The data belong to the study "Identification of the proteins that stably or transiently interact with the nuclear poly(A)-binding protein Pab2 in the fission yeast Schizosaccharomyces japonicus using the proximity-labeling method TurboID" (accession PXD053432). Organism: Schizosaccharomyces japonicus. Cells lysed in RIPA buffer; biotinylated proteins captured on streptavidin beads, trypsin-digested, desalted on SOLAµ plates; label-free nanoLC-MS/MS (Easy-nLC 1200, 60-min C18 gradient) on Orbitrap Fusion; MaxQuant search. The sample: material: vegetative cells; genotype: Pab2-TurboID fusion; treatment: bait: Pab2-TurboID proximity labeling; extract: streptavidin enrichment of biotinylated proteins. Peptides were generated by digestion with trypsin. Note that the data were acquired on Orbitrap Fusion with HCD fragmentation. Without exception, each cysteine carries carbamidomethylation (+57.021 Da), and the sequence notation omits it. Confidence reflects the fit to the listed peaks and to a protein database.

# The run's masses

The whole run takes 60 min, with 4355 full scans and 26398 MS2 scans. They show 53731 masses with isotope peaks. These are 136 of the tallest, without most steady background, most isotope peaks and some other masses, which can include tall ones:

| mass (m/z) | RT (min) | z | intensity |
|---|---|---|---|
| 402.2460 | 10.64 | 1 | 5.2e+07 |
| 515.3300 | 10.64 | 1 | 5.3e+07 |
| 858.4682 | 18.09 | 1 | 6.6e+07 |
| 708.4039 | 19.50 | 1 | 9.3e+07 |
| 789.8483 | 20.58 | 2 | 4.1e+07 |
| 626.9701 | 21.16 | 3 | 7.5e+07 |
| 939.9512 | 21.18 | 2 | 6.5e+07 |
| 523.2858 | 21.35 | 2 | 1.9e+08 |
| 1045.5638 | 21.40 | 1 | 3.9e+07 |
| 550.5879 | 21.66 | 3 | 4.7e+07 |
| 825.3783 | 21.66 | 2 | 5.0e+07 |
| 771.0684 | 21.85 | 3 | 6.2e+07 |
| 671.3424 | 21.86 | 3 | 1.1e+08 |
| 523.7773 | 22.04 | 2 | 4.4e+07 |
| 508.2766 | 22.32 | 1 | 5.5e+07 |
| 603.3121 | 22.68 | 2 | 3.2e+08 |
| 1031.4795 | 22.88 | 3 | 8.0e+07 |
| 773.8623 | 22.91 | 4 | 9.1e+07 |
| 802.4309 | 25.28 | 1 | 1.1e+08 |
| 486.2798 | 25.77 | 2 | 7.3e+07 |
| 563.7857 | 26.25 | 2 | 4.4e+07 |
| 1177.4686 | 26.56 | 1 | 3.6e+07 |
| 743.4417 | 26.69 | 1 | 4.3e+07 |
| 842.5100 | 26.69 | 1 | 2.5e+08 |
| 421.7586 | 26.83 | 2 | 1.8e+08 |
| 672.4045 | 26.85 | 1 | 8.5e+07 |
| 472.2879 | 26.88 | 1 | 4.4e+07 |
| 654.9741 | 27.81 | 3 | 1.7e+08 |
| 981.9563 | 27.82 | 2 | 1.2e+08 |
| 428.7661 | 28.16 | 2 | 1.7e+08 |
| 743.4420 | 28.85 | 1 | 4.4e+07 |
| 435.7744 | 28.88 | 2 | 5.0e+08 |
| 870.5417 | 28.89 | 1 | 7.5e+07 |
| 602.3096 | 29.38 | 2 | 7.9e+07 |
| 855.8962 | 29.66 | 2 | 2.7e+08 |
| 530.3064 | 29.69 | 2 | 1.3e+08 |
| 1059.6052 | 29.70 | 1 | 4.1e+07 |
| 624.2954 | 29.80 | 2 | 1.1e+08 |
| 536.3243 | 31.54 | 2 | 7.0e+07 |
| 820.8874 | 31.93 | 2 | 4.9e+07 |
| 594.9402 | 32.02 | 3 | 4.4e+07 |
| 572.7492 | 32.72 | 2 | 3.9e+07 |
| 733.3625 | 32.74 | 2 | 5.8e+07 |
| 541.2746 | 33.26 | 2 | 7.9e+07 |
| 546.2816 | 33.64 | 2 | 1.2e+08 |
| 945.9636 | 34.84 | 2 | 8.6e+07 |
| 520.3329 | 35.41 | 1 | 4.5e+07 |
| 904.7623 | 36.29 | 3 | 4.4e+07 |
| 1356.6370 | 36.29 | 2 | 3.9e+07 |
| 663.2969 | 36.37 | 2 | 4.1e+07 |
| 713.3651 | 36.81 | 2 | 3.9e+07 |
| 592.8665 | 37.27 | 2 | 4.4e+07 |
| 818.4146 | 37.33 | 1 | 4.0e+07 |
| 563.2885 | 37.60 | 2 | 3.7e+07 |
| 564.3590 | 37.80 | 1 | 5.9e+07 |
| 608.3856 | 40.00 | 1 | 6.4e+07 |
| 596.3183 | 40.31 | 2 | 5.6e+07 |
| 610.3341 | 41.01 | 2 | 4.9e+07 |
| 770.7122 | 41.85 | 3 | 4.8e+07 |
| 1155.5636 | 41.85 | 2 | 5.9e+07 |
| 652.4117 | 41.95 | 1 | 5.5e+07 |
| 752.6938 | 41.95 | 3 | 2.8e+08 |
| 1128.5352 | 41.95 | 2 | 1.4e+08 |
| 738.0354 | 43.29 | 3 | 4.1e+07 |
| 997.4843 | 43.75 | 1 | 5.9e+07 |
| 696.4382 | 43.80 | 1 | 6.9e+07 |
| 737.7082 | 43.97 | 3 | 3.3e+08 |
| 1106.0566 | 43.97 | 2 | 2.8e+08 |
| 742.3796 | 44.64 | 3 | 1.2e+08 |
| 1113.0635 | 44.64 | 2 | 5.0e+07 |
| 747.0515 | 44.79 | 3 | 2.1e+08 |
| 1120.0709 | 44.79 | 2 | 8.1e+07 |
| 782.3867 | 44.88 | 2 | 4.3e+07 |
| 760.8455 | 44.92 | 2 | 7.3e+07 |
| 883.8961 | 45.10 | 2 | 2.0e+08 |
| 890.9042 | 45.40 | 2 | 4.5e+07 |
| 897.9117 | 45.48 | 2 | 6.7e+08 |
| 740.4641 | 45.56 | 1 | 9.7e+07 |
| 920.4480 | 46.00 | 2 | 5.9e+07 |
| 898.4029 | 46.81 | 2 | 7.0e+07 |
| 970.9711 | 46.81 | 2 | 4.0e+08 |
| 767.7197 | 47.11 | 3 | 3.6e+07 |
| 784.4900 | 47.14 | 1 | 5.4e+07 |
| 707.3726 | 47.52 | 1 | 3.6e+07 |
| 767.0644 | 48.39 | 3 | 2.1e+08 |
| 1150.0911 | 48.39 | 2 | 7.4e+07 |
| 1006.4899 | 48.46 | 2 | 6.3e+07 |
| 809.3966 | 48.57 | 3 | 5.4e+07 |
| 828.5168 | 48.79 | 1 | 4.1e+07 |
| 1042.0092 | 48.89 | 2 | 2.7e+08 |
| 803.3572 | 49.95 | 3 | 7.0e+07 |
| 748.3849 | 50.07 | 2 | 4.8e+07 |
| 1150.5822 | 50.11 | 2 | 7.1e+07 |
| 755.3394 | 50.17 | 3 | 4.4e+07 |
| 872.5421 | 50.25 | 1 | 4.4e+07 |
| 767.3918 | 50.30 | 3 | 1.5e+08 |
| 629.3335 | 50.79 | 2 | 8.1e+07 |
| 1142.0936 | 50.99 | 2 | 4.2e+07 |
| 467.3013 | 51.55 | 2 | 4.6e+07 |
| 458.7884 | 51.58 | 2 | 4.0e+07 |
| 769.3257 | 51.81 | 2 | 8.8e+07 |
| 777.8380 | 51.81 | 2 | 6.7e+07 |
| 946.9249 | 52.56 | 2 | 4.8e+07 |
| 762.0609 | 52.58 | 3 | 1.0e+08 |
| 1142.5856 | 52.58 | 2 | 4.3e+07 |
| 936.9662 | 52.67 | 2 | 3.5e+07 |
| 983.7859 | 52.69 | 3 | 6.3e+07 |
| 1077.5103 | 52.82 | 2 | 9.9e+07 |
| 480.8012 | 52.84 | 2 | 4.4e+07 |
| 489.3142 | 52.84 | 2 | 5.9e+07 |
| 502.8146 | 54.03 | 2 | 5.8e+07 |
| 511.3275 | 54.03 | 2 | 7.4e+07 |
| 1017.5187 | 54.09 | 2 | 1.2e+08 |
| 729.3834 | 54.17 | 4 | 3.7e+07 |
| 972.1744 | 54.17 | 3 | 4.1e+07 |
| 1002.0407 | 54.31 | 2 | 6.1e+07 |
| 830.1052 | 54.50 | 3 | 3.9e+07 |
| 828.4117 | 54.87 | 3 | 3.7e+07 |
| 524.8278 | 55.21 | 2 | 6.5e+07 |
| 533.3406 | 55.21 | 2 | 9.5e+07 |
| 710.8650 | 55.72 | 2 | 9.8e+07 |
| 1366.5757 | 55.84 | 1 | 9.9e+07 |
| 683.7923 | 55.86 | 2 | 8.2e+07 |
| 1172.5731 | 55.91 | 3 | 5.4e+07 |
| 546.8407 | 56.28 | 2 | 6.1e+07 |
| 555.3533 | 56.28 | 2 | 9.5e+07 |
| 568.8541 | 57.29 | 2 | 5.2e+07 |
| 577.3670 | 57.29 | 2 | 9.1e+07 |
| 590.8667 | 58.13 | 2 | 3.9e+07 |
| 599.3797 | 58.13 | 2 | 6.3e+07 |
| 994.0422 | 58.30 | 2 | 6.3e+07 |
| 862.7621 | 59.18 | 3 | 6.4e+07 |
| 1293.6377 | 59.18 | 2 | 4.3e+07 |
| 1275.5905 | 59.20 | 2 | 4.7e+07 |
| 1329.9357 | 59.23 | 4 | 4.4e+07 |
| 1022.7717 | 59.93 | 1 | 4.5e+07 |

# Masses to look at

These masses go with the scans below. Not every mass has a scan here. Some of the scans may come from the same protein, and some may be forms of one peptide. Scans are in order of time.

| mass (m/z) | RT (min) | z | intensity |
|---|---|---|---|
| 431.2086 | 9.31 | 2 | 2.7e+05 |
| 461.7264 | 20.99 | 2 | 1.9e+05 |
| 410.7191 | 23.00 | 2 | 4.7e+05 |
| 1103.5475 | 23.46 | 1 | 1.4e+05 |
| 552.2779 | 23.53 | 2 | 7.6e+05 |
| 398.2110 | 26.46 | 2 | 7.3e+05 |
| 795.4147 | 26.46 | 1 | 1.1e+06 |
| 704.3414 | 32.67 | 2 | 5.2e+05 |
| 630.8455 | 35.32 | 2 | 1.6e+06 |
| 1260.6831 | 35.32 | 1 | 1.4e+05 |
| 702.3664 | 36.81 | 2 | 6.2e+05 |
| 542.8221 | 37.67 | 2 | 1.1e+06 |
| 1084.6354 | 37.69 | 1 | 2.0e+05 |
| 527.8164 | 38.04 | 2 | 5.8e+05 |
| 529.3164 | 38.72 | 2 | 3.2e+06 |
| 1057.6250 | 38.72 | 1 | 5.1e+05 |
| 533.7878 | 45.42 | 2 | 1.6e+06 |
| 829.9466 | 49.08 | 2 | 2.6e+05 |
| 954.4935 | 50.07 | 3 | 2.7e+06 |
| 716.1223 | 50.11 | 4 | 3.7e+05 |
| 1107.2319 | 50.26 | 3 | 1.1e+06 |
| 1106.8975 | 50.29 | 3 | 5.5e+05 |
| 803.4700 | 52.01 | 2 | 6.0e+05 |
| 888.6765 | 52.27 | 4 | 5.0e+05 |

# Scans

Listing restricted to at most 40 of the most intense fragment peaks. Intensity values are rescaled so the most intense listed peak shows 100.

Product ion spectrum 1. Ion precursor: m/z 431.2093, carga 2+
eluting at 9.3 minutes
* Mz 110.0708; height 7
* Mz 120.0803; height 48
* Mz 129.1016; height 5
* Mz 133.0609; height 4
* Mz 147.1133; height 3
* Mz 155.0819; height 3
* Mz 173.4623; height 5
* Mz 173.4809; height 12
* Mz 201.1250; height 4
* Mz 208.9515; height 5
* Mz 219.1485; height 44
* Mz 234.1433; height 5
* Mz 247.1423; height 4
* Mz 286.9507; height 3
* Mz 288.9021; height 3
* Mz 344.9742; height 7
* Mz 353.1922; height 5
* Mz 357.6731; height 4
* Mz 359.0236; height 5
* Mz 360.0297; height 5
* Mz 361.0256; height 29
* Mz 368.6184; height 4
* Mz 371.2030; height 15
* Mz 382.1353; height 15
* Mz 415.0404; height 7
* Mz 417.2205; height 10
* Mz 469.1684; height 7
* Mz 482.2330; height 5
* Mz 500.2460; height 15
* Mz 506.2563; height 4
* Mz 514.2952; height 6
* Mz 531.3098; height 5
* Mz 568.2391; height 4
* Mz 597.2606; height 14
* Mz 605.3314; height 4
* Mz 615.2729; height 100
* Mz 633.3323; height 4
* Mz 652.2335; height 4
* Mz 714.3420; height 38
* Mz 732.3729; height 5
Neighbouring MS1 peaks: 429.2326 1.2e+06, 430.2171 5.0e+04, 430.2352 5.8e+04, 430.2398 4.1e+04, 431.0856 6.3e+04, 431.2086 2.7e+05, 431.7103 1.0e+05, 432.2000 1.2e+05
Marked peaks:
mz,ion
147.1133,y1 +K
234.1433,y2 +S
371.2030,y3 +H
500.2460,y4 +E
615.2729,y5 +D
714.3420,y6 +V
357.6731,y6++
247.1423,b2 +FV
129.1016,y1-H2O
353.1922,y3-H2O
482.2330,y4-H2O
597.2606,y5-H2O
219.1485,a2
382.1353,int(DEH)
469.1684,int(DEHS)
110.0708,imm. H
120.0803,imm. F
First choice: FVDEHSK [99%]

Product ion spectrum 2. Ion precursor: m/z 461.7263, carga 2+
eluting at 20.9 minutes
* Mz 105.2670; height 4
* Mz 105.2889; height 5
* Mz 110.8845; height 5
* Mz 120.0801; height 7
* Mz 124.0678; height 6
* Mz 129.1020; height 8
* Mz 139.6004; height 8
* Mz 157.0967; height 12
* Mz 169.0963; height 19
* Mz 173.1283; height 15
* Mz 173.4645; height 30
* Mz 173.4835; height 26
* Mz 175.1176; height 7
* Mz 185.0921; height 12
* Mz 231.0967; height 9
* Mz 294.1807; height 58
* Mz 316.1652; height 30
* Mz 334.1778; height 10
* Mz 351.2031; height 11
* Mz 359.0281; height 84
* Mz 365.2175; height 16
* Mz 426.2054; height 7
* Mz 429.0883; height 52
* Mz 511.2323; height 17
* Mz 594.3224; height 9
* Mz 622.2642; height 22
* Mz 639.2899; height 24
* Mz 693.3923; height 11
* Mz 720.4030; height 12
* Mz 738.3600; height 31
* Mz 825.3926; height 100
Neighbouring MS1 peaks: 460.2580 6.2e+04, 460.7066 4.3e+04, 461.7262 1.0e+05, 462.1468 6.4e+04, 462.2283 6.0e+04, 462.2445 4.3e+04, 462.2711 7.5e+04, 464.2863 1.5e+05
Marked peaks:
mz,ion
351.2031,y3 +FGK
511.2323,y4 +C
639.2899,y5 +Q
738.3600,y6 +V
825.3926,y7 +S
185.0921,b2 +PS
129.1020,y1-H2O
334.1778,y3-NH3
622.2642,y5-NH3
157.0967,a2
120.0801,imm. F
First choice: PSVQCFGK [99%]

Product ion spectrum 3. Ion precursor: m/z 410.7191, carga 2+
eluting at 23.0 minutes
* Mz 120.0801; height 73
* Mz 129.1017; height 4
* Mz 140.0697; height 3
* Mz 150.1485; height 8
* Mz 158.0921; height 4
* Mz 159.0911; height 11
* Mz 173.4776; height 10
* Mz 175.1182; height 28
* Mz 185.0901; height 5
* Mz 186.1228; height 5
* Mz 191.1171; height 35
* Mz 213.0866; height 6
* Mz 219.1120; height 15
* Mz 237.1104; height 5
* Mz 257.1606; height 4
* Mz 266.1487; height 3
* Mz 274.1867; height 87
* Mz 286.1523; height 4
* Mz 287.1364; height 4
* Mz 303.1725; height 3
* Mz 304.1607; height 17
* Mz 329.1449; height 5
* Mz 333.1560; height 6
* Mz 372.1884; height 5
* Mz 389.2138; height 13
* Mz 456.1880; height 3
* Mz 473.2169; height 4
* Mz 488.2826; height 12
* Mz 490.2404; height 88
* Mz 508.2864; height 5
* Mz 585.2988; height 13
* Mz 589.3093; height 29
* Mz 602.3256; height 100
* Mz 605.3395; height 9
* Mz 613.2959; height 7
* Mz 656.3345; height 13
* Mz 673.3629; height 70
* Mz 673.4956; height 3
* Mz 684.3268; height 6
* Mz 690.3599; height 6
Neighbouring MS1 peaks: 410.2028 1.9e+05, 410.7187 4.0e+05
Marked peaks:
mz,ion
175.1182,y1 +R
274.1867,y2 +V
389.2138,y3 +D
488.2826,y4 +V
602.3256,y5 +N
673.3629,y6 +A
219.1120,b2 +FA
333.1560,b3 +N
158.0921,y1-NH3
257.1606,y2-NH3
372.1884,y3-NH3
585.2988,y5-NH3
656.3345,y6-NH3
191.1171,a2
329.1449,int(NVD)
120.0801,imm. F
First choice: FANVDVR [99%]

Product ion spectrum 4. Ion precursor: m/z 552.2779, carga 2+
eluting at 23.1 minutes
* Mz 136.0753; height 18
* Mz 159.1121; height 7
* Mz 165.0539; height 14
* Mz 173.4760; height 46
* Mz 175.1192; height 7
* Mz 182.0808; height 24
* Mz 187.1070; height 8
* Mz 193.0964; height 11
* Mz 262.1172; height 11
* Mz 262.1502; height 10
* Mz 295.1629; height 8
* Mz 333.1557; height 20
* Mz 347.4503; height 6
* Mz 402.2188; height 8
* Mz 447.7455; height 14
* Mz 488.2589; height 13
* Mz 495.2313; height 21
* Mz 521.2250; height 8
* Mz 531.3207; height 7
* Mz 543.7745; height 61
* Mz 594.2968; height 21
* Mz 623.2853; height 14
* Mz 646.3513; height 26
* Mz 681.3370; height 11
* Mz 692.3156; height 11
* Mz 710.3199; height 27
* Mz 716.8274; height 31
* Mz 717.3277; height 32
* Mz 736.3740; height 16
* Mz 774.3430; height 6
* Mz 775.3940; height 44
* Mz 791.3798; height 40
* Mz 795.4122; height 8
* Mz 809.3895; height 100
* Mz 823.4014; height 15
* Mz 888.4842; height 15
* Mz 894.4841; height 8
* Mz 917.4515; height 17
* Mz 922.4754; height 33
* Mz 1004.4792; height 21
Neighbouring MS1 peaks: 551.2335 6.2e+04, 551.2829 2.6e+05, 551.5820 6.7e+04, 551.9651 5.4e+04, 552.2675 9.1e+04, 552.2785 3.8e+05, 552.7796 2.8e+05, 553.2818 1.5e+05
Marked peaks:
mz,ion
182.0808,y1 +Y
295.1629,y2 +I
917.4515,y9
1004.4792,y10 +S
187.1070,b2 +VS
495.2313,b6
594.2968,b7 +V
681.3370,b8 +S
809.3895,b9 +Q
922.4754,b10 +I
791.3798,b9-H2O
159.1121,a2
894.4841,a10
136.0753,imm. Y
First choice: VSGGGHVSQIY [99%]

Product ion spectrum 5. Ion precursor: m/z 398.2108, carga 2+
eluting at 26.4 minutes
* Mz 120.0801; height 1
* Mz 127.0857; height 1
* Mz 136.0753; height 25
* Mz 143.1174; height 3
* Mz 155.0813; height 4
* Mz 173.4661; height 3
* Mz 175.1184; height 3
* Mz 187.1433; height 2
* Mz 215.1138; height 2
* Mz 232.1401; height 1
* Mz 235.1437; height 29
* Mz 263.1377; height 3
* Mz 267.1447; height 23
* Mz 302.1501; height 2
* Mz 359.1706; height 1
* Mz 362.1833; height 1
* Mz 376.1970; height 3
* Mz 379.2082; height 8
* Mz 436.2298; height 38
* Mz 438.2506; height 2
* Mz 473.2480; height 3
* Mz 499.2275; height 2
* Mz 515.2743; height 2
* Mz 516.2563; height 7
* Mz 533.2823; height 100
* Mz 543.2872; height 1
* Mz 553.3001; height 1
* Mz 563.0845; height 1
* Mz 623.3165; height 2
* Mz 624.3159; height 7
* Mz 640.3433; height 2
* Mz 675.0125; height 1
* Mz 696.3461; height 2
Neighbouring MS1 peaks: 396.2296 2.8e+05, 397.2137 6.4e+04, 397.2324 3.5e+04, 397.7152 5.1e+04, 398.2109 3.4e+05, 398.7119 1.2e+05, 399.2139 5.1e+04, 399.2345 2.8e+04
Marked peaks:
mz,ion
175.1184,y1 +R
232.1401,y2 +G
379.2082,y3 +F
436.2298,y4 +G
533.2823,y5 +P
267.1447,y5++
696.3461,y6 +Y
263.1377,b2 +VY
215.1138,y2-NH3
362.1833,y3-NH3
516.2563,y5-NH3
235.1437,a2
127.0857,int(PG-CO)
155.0813,int(PG)
302.1501,int(PGF)
359.1706,int(PGFG)
120.0801,imm. F
136.0753,imm. Y
First choice: VYPGFGR [99%]

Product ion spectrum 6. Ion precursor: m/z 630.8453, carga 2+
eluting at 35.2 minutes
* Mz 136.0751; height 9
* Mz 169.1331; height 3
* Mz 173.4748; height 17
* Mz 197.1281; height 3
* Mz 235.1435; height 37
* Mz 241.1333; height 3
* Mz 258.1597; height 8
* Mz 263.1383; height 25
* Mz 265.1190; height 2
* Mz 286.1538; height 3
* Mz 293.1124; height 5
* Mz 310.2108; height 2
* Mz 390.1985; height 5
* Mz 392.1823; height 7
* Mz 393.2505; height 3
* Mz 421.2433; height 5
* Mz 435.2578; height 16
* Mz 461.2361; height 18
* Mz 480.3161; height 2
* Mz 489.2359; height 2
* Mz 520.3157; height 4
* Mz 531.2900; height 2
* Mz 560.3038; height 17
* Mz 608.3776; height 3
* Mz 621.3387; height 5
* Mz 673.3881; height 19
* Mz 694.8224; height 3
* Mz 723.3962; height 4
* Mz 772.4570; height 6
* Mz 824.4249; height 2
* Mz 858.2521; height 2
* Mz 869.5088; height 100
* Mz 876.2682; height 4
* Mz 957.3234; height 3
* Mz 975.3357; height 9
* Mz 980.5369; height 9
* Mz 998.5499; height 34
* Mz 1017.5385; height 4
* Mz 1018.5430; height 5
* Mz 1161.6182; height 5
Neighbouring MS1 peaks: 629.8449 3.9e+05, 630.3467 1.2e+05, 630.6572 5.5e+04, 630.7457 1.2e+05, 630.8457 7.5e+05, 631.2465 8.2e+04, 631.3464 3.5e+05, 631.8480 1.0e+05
Marked peaks:
mz,ion
390.1985,y4
461.2361,y5 +A
560.3038,y6 +V
673.3881,y7 +L
772.4570,y8 +V
869.5088,y9 +P
435.2578,y9++
998.5499,y10 +E
1161.6182,y11 +Y
263.1383,b2 +VY
392.1823,b3 +E
489.2359,b4 +P
980.5369,y10-H2O
235.1435,a2
169.1331,int(PV-CO)
197.1281,int(PV)
265.1190,int(YE-CO)
293.1124,int(YE)
310.2108,int(PVL)
480.3161,int(PVLVA)
136.0751,imm. Y
First choice: VYEPVLVAGADK [99%]

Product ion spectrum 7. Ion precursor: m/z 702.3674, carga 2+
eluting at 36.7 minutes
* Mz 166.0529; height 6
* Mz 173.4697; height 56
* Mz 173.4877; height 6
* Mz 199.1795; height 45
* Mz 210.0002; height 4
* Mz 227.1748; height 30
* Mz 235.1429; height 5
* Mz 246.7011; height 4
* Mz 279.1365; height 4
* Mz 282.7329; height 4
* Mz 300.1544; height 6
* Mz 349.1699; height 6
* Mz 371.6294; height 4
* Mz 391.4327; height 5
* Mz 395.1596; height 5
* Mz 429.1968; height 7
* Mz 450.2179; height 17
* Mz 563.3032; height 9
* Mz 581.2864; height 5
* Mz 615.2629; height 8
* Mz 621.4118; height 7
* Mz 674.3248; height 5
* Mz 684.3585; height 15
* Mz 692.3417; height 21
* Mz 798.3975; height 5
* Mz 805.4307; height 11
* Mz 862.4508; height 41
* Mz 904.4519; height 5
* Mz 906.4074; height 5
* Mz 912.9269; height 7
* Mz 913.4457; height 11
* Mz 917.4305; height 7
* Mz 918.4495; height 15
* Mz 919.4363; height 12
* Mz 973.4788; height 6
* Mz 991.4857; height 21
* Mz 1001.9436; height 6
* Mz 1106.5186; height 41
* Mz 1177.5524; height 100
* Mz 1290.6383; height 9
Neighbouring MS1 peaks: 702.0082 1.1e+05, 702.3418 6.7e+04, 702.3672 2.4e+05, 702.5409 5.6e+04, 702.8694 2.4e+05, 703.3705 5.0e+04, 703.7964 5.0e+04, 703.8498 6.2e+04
Marked peaks:
mz,ion
349.1699,y3 +SDK
450.2179,y4 +T
563.3032,y5 +I
692.3417,y6 +E
805.4307,y7 +I
862.4508,y8 +G
991.4857,y9 +E
1106.5186,y10 +D
1177.5524,y11 +A
1290.6383,y12 +L
227.1748,b2 +IL
674.3248,y6-H2O
973.4788,y9-H2O
581.2864,b6-H2O
199.1795,a2
300.1544,int(LAD)
429.1968,int(LADE)
First choice: ILADEGIEITSDK [99%]

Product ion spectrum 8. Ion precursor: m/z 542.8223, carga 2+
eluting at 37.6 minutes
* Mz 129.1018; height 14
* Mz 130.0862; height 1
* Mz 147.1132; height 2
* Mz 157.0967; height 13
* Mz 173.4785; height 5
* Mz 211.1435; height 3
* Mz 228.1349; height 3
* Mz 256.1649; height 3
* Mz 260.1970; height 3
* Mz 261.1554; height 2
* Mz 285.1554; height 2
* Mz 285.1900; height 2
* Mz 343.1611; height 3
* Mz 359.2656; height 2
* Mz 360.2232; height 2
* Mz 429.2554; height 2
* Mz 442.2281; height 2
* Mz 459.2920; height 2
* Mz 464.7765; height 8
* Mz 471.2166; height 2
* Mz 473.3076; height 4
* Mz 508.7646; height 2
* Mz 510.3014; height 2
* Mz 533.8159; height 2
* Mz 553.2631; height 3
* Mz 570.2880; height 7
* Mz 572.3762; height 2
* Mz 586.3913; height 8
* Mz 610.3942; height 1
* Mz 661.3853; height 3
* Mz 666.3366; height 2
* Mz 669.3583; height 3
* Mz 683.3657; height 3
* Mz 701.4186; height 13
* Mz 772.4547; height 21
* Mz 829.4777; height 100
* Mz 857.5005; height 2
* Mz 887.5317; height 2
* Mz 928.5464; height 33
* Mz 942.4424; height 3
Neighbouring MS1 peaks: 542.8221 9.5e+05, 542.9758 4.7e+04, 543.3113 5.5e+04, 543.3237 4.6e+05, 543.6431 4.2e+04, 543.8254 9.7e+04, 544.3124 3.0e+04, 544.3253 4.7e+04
Marked peaks:
mz,ion
147.1132,y1 +K
260.1970,y2 +I
359.2656,y3 +V
473.3076,y4 +N
586.3913,y5 +L
701.4186,y6 +D
772.4547,y7 +A
829.4777,y8 +G
928.5464,y9 +V
464.7765,y9++
157.0967,b2 +GV
256.1649,b3 +V
130.0862,y1-NH3
285.1900,y5-NH3++
129.1018,a2
533.8159,parent-H2O++
228.1349,int(LN)
343.1611,int(DLN)
442.2281,int(DLNV)
First choice: GVVGADLNVIK [99%]
Looks chimeric with: KGGPGITESDLLVVNK (3+), giving y2 261.1554, y3 360.2232, y4 459.2920, b6 510.3014, y5 572.3762

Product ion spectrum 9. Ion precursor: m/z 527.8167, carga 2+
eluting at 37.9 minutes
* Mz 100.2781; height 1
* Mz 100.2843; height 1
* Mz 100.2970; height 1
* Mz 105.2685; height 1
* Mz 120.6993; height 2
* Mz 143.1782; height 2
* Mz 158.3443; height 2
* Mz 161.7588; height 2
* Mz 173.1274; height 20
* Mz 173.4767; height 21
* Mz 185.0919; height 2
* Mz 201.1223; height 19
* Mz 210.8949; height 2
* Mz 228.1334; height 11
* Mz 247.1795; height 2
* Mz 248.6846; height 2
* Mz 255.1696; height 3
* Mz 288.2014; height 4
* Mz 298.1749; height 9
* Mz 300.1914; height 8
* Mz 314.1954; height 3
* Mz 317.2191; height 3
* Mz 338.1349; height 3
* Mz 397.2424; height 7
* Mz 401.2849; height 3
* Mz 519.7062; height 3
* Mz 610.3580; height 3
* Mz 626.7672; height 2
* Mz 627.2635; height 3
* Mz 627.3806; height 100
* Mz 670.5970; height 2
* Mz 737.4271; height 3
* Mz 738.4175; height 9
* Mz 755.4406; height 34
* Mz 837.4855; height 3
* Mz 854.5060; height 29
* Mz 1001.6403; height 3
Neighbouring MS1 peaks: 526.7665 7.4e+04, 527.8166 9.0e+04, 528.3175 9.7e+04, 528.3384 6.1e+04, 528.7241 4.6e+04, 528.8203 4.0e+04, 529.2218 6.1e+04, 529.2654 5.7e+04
Marked peaks:
mz,ion
288.2014,y2 +LR
401.2849,y3 +I
627.3806,y5 +PE
314.1954,y5++
755.4406,y6 +Q
854.5060,y7 +V
201.1223,b2 +SL
300.1914,b3 +V
610.3580,y5-NH3
737.4271,y6-H2O
738.4175,y6-NH3
837.4855,y7-NH3
173.1274,a2
228.1334,int(VQ)
First choice: SLVQPEILR [99%]

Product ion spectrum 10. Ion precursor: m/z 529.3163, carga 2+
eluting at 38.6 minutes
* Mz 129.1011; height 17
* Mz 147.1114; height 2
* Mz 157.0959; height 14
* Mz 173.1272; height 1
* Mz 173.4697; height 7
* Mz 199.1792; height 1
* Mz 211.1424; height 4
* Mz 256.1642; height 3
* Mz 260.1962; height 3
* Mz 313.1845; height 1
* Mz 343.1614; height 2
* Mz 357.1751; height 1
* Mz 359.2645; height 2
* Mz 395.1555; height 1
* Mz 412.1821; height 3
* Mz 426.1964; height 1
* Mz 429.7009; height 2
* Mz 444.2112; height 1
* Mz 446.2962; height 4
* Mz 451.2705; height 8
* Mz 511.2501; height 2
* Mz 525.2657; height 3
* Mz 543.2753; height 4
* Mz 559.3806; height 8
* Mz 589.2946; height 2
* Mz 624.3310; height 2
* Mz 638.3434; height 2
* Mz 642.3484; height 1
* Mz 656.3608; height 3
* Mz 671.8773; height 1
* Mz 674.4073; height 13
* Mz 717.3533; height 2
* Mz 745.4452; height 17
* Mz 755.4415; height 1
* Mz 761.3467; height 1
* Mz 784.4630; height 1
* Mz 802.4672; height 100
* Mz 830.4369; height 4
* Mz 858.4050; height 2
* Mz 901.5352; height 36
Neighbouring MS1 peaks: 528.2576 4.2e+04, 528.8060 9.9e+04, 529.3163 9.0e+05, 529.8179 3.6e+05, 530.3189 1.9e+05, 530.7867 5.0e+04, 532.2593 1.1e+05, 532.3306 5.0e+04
Marked peaks:
mz,ion
147.1114,y1 +K
260.1962,y2 +I
359.2645,y3 +V
446.2962,y4 +S
559.3806,y5 +L
674.4073,y6 +D
745.4452,y7 +A
802.4672,y8 +G
901.5352,y9 +V
451.2705,y9++
157.0959,b2 +GV
256.1642,b3 +V
313.1845,b4 +G
784.4630,y8-H2O
129.1011,a2
343.1614,int(VGAD)
357.1751,int(GADL)
First choice: GVVGADLSVIK [99%]

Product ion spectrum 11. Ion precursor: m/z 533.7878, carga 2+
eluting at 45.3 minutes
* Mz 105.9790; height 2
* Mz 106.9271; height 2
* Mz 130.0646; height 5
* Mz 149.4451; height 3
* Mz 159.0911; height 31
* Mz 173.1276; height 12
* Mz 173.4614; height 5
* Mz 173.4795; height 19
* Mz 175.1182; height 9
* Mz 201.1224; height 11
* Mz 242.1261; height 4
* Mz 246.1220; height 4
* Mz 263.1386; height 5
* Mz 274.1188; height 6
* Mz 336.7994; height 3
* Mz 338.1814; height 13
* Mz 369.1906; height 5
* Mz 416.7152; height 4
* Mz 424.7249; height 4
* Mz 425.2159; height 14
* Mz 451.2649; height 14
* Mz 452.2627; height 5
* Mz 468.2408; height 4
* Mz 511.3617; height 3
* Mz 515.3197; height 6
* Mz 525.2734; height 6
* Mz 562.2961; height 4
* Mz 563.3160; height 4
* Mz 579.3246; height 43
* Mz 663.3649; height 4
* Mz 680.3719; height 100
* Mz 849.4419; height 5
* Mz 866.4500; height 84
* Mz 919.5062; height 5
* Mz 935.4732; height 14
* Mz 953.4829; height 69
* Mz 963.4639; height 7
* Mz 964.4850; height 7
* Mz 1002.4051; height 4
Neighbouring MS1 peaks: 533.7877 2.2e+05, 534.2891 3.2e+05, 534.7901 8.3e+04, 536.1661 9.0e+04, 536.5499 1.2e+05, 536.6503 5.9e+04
Marked peaks:
mz,ion
175.1182,y1 +R
338.1814,y2 +Y
451.2649,y3 +L
579.3246,y4 +Q
680.3719,y5 +T
866.4500,y6 +W
953.4829,y7 +S
201.1224,b2 +LS
562.2961,y4-NH3
424.7249,y6-H2O++
425.2159,y6-NH3++
935.4732,y7-H2O
468.2408,y7-H2O++
369.1906,b3-H2O
173.1276,a2
525.2734,parent-NH3++
246.1220,int(SW-CO)
274.1188,int(SW)
159.0911,imm. W
First choice: LSWTQLYR [99%]

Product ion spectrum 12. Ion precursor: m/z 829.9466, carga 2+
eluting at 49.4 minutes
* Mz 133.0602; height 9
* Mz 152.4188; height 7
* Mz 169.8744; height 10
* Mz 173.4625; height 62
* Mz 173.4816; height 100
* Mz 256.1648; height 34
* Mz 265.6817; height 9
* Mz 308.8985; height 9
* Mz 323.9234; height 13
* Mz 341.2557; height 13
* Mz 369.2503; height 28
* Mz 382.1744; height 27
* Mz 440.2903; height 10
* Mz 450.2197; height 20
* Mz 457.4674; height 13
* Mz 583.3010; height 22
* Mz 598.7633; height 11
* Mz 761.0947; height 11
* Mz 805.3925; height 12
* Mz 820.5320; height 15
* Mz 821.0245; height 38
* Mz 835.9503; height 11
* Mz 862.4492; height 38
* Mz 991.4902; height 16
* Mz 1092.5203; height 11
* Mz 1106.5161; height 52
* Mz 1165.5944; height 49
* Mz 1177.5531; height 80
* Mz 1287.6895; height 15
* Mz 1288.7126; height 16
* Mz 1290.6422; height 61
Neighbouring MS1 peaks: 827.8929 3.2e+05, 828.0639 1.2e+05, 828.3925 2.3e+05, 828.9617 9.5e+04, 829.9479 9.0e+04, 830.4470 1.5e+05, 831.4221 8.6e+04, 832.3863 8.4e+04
Relative to scan 7, the neutral mass is about 255.16 Da heavier. The peaks in common include scan 7's y4, y8, y9, y10, y11 and y12.
Marked peaks:
mz,ion
450.2197,y4
862.4492,y8
991.4902,y9 +E
1106.5161,y10 +D
1177.5531,y11 +A
1290.6422,y12 +L
256.1648,b3 +AAL
369.2503,b4 +I
341.2557,a4
First choice: AALILADEGIEITSDK [90%]

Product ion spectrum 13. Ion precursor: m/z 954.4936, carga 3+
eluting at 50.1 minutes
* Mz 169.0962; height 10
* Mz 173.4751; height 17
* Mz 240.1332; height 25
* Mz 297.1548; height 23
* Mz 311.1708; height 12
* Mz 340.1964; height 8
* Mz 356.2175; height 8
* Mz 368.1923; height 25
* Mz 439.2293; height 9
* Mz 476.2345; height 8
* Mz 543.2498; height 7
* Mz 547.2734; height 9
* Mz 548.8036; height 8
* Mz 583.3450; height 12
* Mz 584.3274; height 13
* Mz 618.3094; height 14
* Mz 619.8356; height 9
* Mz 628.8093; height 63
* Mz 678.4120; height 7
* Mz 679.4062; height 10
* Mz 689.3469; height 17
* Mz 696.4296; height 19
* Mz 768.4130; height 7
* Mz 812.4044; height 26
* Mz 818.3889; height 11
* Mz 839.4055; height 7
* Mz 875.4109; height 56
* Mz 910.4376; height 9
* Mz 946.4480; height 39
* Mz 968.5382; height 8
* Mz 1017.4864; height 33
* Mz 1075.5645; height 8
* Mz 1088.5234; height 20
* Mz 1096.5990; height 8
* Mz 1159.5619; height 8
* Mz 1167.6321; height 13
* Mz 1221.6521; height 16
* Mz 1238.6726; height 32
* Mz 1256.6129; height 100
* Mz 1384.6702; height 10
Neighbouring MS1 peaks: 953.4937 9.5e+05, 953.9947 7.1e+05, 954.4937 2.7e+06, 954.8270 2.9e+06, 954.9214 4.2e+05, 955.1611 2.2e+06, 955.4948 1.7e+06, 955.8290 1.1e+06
Marked peaks:
mz,ion
476.2345,y4
547.2734,y5 +A
618.3094,y6 +A
689.3469,y7 +A
818.3889,y8 +E
875.4109,y9 +G
946.4480,y10 +A
1017.4864,y11 +A
1088.5234,y12 +A
1159.5619,y13 +A
1256.6129,y14 +P
628.8093,y14++
1384.6702,y16 +GA
812.4044,y19++ +PAA
356.2175,b3 +ELL
583.3450,b5 +LN
696.4296,b6 +I
968.5382,b10
1096.5990,b12 +GA
1167.6321,b13 +A
1238.6726,b14 +A
839.4055,y20-NH3++
910.4376,y22-NH3++
678.4120,b6-H2O
679.4062,b6-NH3
1221.6521,b14-NH3
169.0962,int(AP)
240.1332,int(AAP)
297.1548,int(PAAG)
311.1708,int(AAAP)
368.1923,int(PAAGA)
439.2293,int(PAAAAG)
First choice: ELLLNIGSGAGAAAPAAGAPAAAAGEAAAEEAK [99%]

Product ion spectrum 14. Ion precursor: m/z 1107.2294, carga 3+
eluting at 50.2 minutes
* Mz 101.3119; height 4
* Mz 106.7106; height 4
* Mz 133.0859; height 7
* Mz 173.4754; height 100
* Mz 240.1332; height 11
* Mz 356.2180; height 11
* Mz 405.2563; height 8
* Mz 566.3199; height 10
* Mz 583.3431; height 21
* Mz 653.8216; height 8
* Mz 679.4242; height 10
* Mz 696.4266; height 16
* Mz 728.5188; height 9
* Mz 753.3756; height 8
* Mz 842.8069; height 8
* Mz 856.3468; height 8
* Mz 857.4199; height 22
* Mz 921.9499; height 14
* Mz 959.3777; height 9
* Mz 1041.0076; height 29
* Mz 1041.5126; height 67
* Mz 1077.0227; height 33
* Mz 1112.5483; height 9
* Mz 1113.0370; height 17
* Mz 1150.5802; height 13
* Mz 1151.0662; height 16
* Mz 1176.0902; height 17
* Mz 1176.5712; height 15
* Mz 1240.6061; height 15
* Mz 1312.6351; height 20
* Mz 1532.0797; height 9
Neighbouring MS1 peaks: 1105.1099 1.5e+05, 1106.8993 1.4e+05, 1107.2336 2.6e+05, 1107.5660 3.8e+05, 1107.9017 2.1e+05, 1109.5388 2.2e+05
Marked peaks:
mz,ion
857.4199,y18++
1041.0076,y23++
356.2180,b3 +ELL
583.3431,b5 +LN
696.4266,b6 +I
566.3199,b5-NH3
240.1332,int(AAP)
1041.5126,y23++ isotope
First choice: ELLLNIGSGAGAAAPAAGAPAAAAGEAAAEEAKEEAK picked at isotope +1 [55%]

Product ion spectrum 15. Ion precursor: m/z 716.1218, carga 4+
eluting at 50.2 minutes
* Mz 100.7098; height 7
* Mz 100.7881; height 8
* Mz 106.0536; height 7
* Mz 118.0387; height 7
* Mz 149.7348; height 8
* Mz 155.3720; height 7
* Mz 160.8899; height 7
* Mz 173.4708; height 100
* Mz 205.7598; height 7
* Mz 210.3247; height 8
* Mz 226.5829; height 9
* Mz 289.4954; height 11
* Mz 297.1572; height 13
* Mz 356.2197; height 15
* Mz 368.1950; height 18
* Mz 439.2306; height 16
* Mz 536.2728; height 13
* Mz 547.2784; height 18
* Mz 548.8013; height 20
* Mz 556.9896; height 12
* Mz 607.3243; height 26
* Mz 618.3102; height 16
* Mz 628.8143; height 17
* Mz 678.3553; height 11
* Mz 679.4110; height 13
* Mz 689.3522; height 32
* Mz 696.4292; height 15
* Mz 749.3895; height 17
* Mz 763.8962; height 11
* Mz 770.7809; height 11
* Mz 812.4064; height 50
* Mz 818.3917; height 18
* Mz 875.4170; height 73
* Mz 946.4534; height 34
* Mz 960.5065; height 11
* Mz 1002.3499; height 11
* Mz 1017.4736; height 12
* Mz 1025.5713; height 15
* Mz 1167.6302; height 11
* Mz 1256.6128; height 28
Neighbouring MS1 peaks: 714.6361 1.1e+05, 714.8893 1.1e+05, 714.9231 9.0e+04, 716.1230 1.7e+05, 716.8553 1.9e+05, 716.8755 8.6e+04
The same neutral mass as scan 13, at another charge and at about the same time. Shared peaks include that scan's y7, y8, y9, y10, y11, y14, y14++ and y19++.
Marked peaks:
mz,ion
547.2784,y5
618.3102,y6 +A
689.3522,y7 +A
818.3917,y8 +E
875.4170,y9 +G
946.4534,y10 +A
1017.4736,y11 +A
1256.6128,y14 +PAA
628.8143,y14++
812.4064,y19++
356.2197,b3 +ELL
696.4292,b6 +LNI
1025.5713,b11
1167.6302,b13 +AA
679.4110,b6-NH3
297.1572,int(PAAG)
368.1950,int(PAAGA)
439.2306,int(PAAAAG)
First choice: ELLLNIGSGAGAAAPAAGAPAAAAGEAAAEEAK [90%]

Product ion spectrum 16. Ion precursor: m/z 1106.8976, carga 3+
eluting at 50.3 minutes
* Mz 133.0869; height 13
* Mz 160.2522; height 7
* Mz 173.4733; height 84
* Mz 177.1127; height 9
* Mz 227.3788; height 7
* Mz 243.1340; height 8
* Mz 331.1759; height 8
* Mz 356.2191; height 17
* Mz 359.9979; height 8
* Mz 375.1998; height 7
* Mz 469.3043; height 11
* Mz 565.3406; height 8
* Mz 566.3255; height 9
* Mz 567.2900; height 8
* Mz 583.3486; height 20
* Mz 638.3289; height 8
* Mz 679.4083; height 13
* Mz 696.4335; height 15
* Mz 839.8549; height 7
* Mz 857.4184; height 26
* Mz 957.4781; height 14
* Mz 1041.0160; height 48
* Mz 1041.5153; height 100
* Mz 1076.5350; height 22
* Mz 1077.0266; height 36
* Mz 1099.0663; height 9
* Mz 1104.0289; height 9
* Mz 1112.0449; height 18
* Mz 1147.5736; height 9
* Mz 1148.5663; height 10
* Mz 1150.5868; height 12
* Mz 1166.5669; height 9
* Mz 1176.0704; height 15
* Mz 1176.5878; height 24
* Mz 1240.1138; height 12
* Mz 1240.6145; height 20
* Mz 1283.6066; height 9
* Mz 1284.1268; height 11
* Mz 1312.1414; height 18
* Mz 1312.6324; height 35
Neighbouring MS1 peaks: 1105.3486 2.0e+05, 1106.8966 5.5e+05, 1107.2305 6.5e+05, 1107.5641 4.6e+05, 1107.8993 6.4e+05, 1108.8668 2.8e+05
Against scan 13, the neutral mass is about 457.21 Da heavier. The peaks in common include scan 13's b3, b5 and b6. Moved by the same mass, divided by the ion's charge: that scan's y14++ to 857.4184 (y18++ here), y19++ to 1041.0160 (y23++ here).
Marked peaks:
mz,ion
857.4184,y18++
1041.0160,y23++
1076.5350,y24++ +A
1112.0449,y25++ +A
1147.5736,y26++ +A
1240.1138,y29++ +GAG
1312.1414,y31++ +GS
243.1340,b2 +EL
356.2191,b3 +L
469.3043,b4 +L
583.3486,b5 +N
696.4335,b6 +I
565.3406,b5-H2O
566.3255,b5-NH3
679.4083,b6-NH3
1041.5153,y23++ isotope
1240.6145,y29++ isotope
1312.6324,y31++ isotope
First choice: ELLLNIGSGAGAAAPAAGAPAAAAGEAAAEEAKEEAK [90%]

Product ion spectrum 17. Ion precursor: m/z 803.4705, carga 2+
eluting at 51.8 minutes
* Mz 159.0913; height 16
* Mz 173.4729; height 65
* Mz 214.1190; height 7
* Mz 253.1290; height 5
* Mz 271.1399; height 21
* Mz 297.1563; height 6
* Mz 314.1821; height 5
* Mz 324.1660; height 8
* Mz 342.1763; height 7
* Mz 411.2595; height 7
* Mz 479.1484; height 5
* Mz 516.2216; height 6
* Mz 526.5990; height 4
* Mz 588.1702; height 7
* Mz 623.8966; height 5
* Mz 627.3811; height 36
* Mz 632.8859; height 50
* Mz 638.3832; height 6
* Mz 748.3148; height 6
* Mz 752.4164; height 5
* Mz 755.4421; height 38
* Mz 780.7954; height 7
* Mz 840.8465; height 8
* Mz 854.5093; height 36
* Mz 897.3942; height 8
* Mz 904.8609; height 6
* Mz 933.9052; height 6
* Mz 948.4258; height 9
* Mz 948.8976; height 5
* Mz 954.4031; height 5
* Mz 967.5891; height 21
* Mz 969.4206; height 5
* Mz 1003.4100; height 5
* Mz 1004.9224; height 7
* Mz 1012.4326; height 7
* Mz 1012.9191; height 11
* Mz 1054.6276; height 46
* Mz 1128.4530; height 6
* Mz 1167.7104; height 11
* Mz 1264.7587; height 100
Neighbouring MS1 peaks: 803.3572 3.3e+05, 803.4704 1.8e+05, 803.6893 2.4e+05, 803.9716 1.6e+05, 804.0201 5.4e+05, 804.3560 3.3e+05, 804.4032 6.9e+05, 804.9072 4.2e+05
Compared with scan 9, the neutral mass is about 551.31 Da heavier. Shared peaks include that scan's y5, y6 and y7.
Marked peaks:
mz,ion
627.3811,y5
755.4421,y6 +Q
854.5093,y7 +V
967.5891,y8 +L
1054.6276,y9 +S
1167.7104,y10 +L
1264.7587,y11 +P
632.8859,y11++
214.1190,b2 +VN
271.1399,b3 +G
342.1763,b4 +A
253.1290,b3-H2O
324.1660,b4-H2O
314.1821,a4
411.2595,int(PLSL)
638.3832,int(PLSLVQ)
First choice: VNGAPLSLVQPEILR [99%]

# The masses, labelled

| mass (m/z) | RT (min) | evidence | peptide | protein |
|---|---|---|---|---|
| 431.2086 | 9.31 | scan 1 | FVDEHSK | rps16b |
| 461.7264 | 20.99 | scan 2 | PSVQCFGK | rps16b |
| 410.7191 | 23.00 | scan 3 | FANVDVR | rps16b |
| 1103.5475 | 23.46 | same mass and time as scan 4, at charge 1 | VSGGGHVSQIY | rps16b |
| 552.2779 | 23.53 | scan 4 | VSGGGHVSQIY | rps16b |
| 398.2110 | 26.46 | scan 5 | VYPGFGR | rpl24b |
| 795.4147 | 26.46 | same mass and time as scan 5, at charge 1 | VYPGFGR | rpl24b |
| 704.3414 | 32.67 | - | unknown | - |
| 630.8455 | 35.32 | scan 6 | VYEPVLVAGADK | rps16b |
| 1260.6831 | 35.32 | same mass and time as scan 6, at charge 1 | VYEPVLVAGADK | rps16b |
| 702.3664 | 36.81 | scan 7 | ILADEGIEITSDK | rpp1b |
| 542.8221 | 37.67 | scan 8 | GVVGADLNVIK | rpl24b |
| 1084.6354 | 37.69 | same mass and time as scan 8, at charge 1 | GVVGADLNVIK | rpl24b |
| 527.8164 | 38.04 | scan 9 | SLVQPEILR | rps16b |
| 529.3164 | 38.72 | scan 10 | GVVGADLSVIK | a variant or close relative of rpl24b |
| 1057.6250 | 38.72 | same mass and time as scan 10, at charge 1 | GVVGADLSVIK | a variant or close relative of rpl24b |
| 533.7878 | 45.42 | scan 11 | LSWTQLYR | rpl24b |
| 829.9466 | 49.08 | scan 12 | AALILADEGIEITSDK | rpp1b |
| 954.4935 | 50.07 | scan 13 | ELLLNIGSGAGAAAPAAGAPAAAAGEAAAEEAK | rpp1b |
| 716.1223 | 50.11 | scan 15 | ELLLNIGSGAGAAAPAAGAPAAAAGEAAAEEAK | rpp1b |
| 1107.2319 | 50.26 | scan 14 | ELLLNIGSGAGAAAPAAGAPAAAAGEAAAEEAKEEAK picked at isotope +1 (uncertain) | rpp1b, if the peptide is right |
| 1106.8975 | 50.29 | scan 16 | ELLLNIGSGAGAAAPAAGAPAAAAGEAAAEEAKEEAK | rpp1b |
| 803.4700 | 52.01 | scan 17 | VNGAPLSLVQPEILR | rps16b |
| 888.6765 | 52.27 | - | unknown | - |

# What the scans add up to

- Scans 1, 2, 3, 4, 6, 9 and 17: 7 peptides of 40S ribosomal protein S16 (rps16b, B6JYE8). These scans cover residues 2-9, 28-42, 45-63, 66-76 and 93-99 of its 140 residues.
- Scans 5, 8, 10 and 11: 4 peptides of 60S ribosomal protein L24 (rpl24b, B6K5E7) or of its close relatives.
- Scans 7, 12, 13, 15 and 16: 4 peptides of 60S acidic ribosomal protein Rpp1-1 (rpp1b, B6K5P4). These scans cover residues 11-26 and 57-93 of its 108 residues. Scan 14 may belong here too.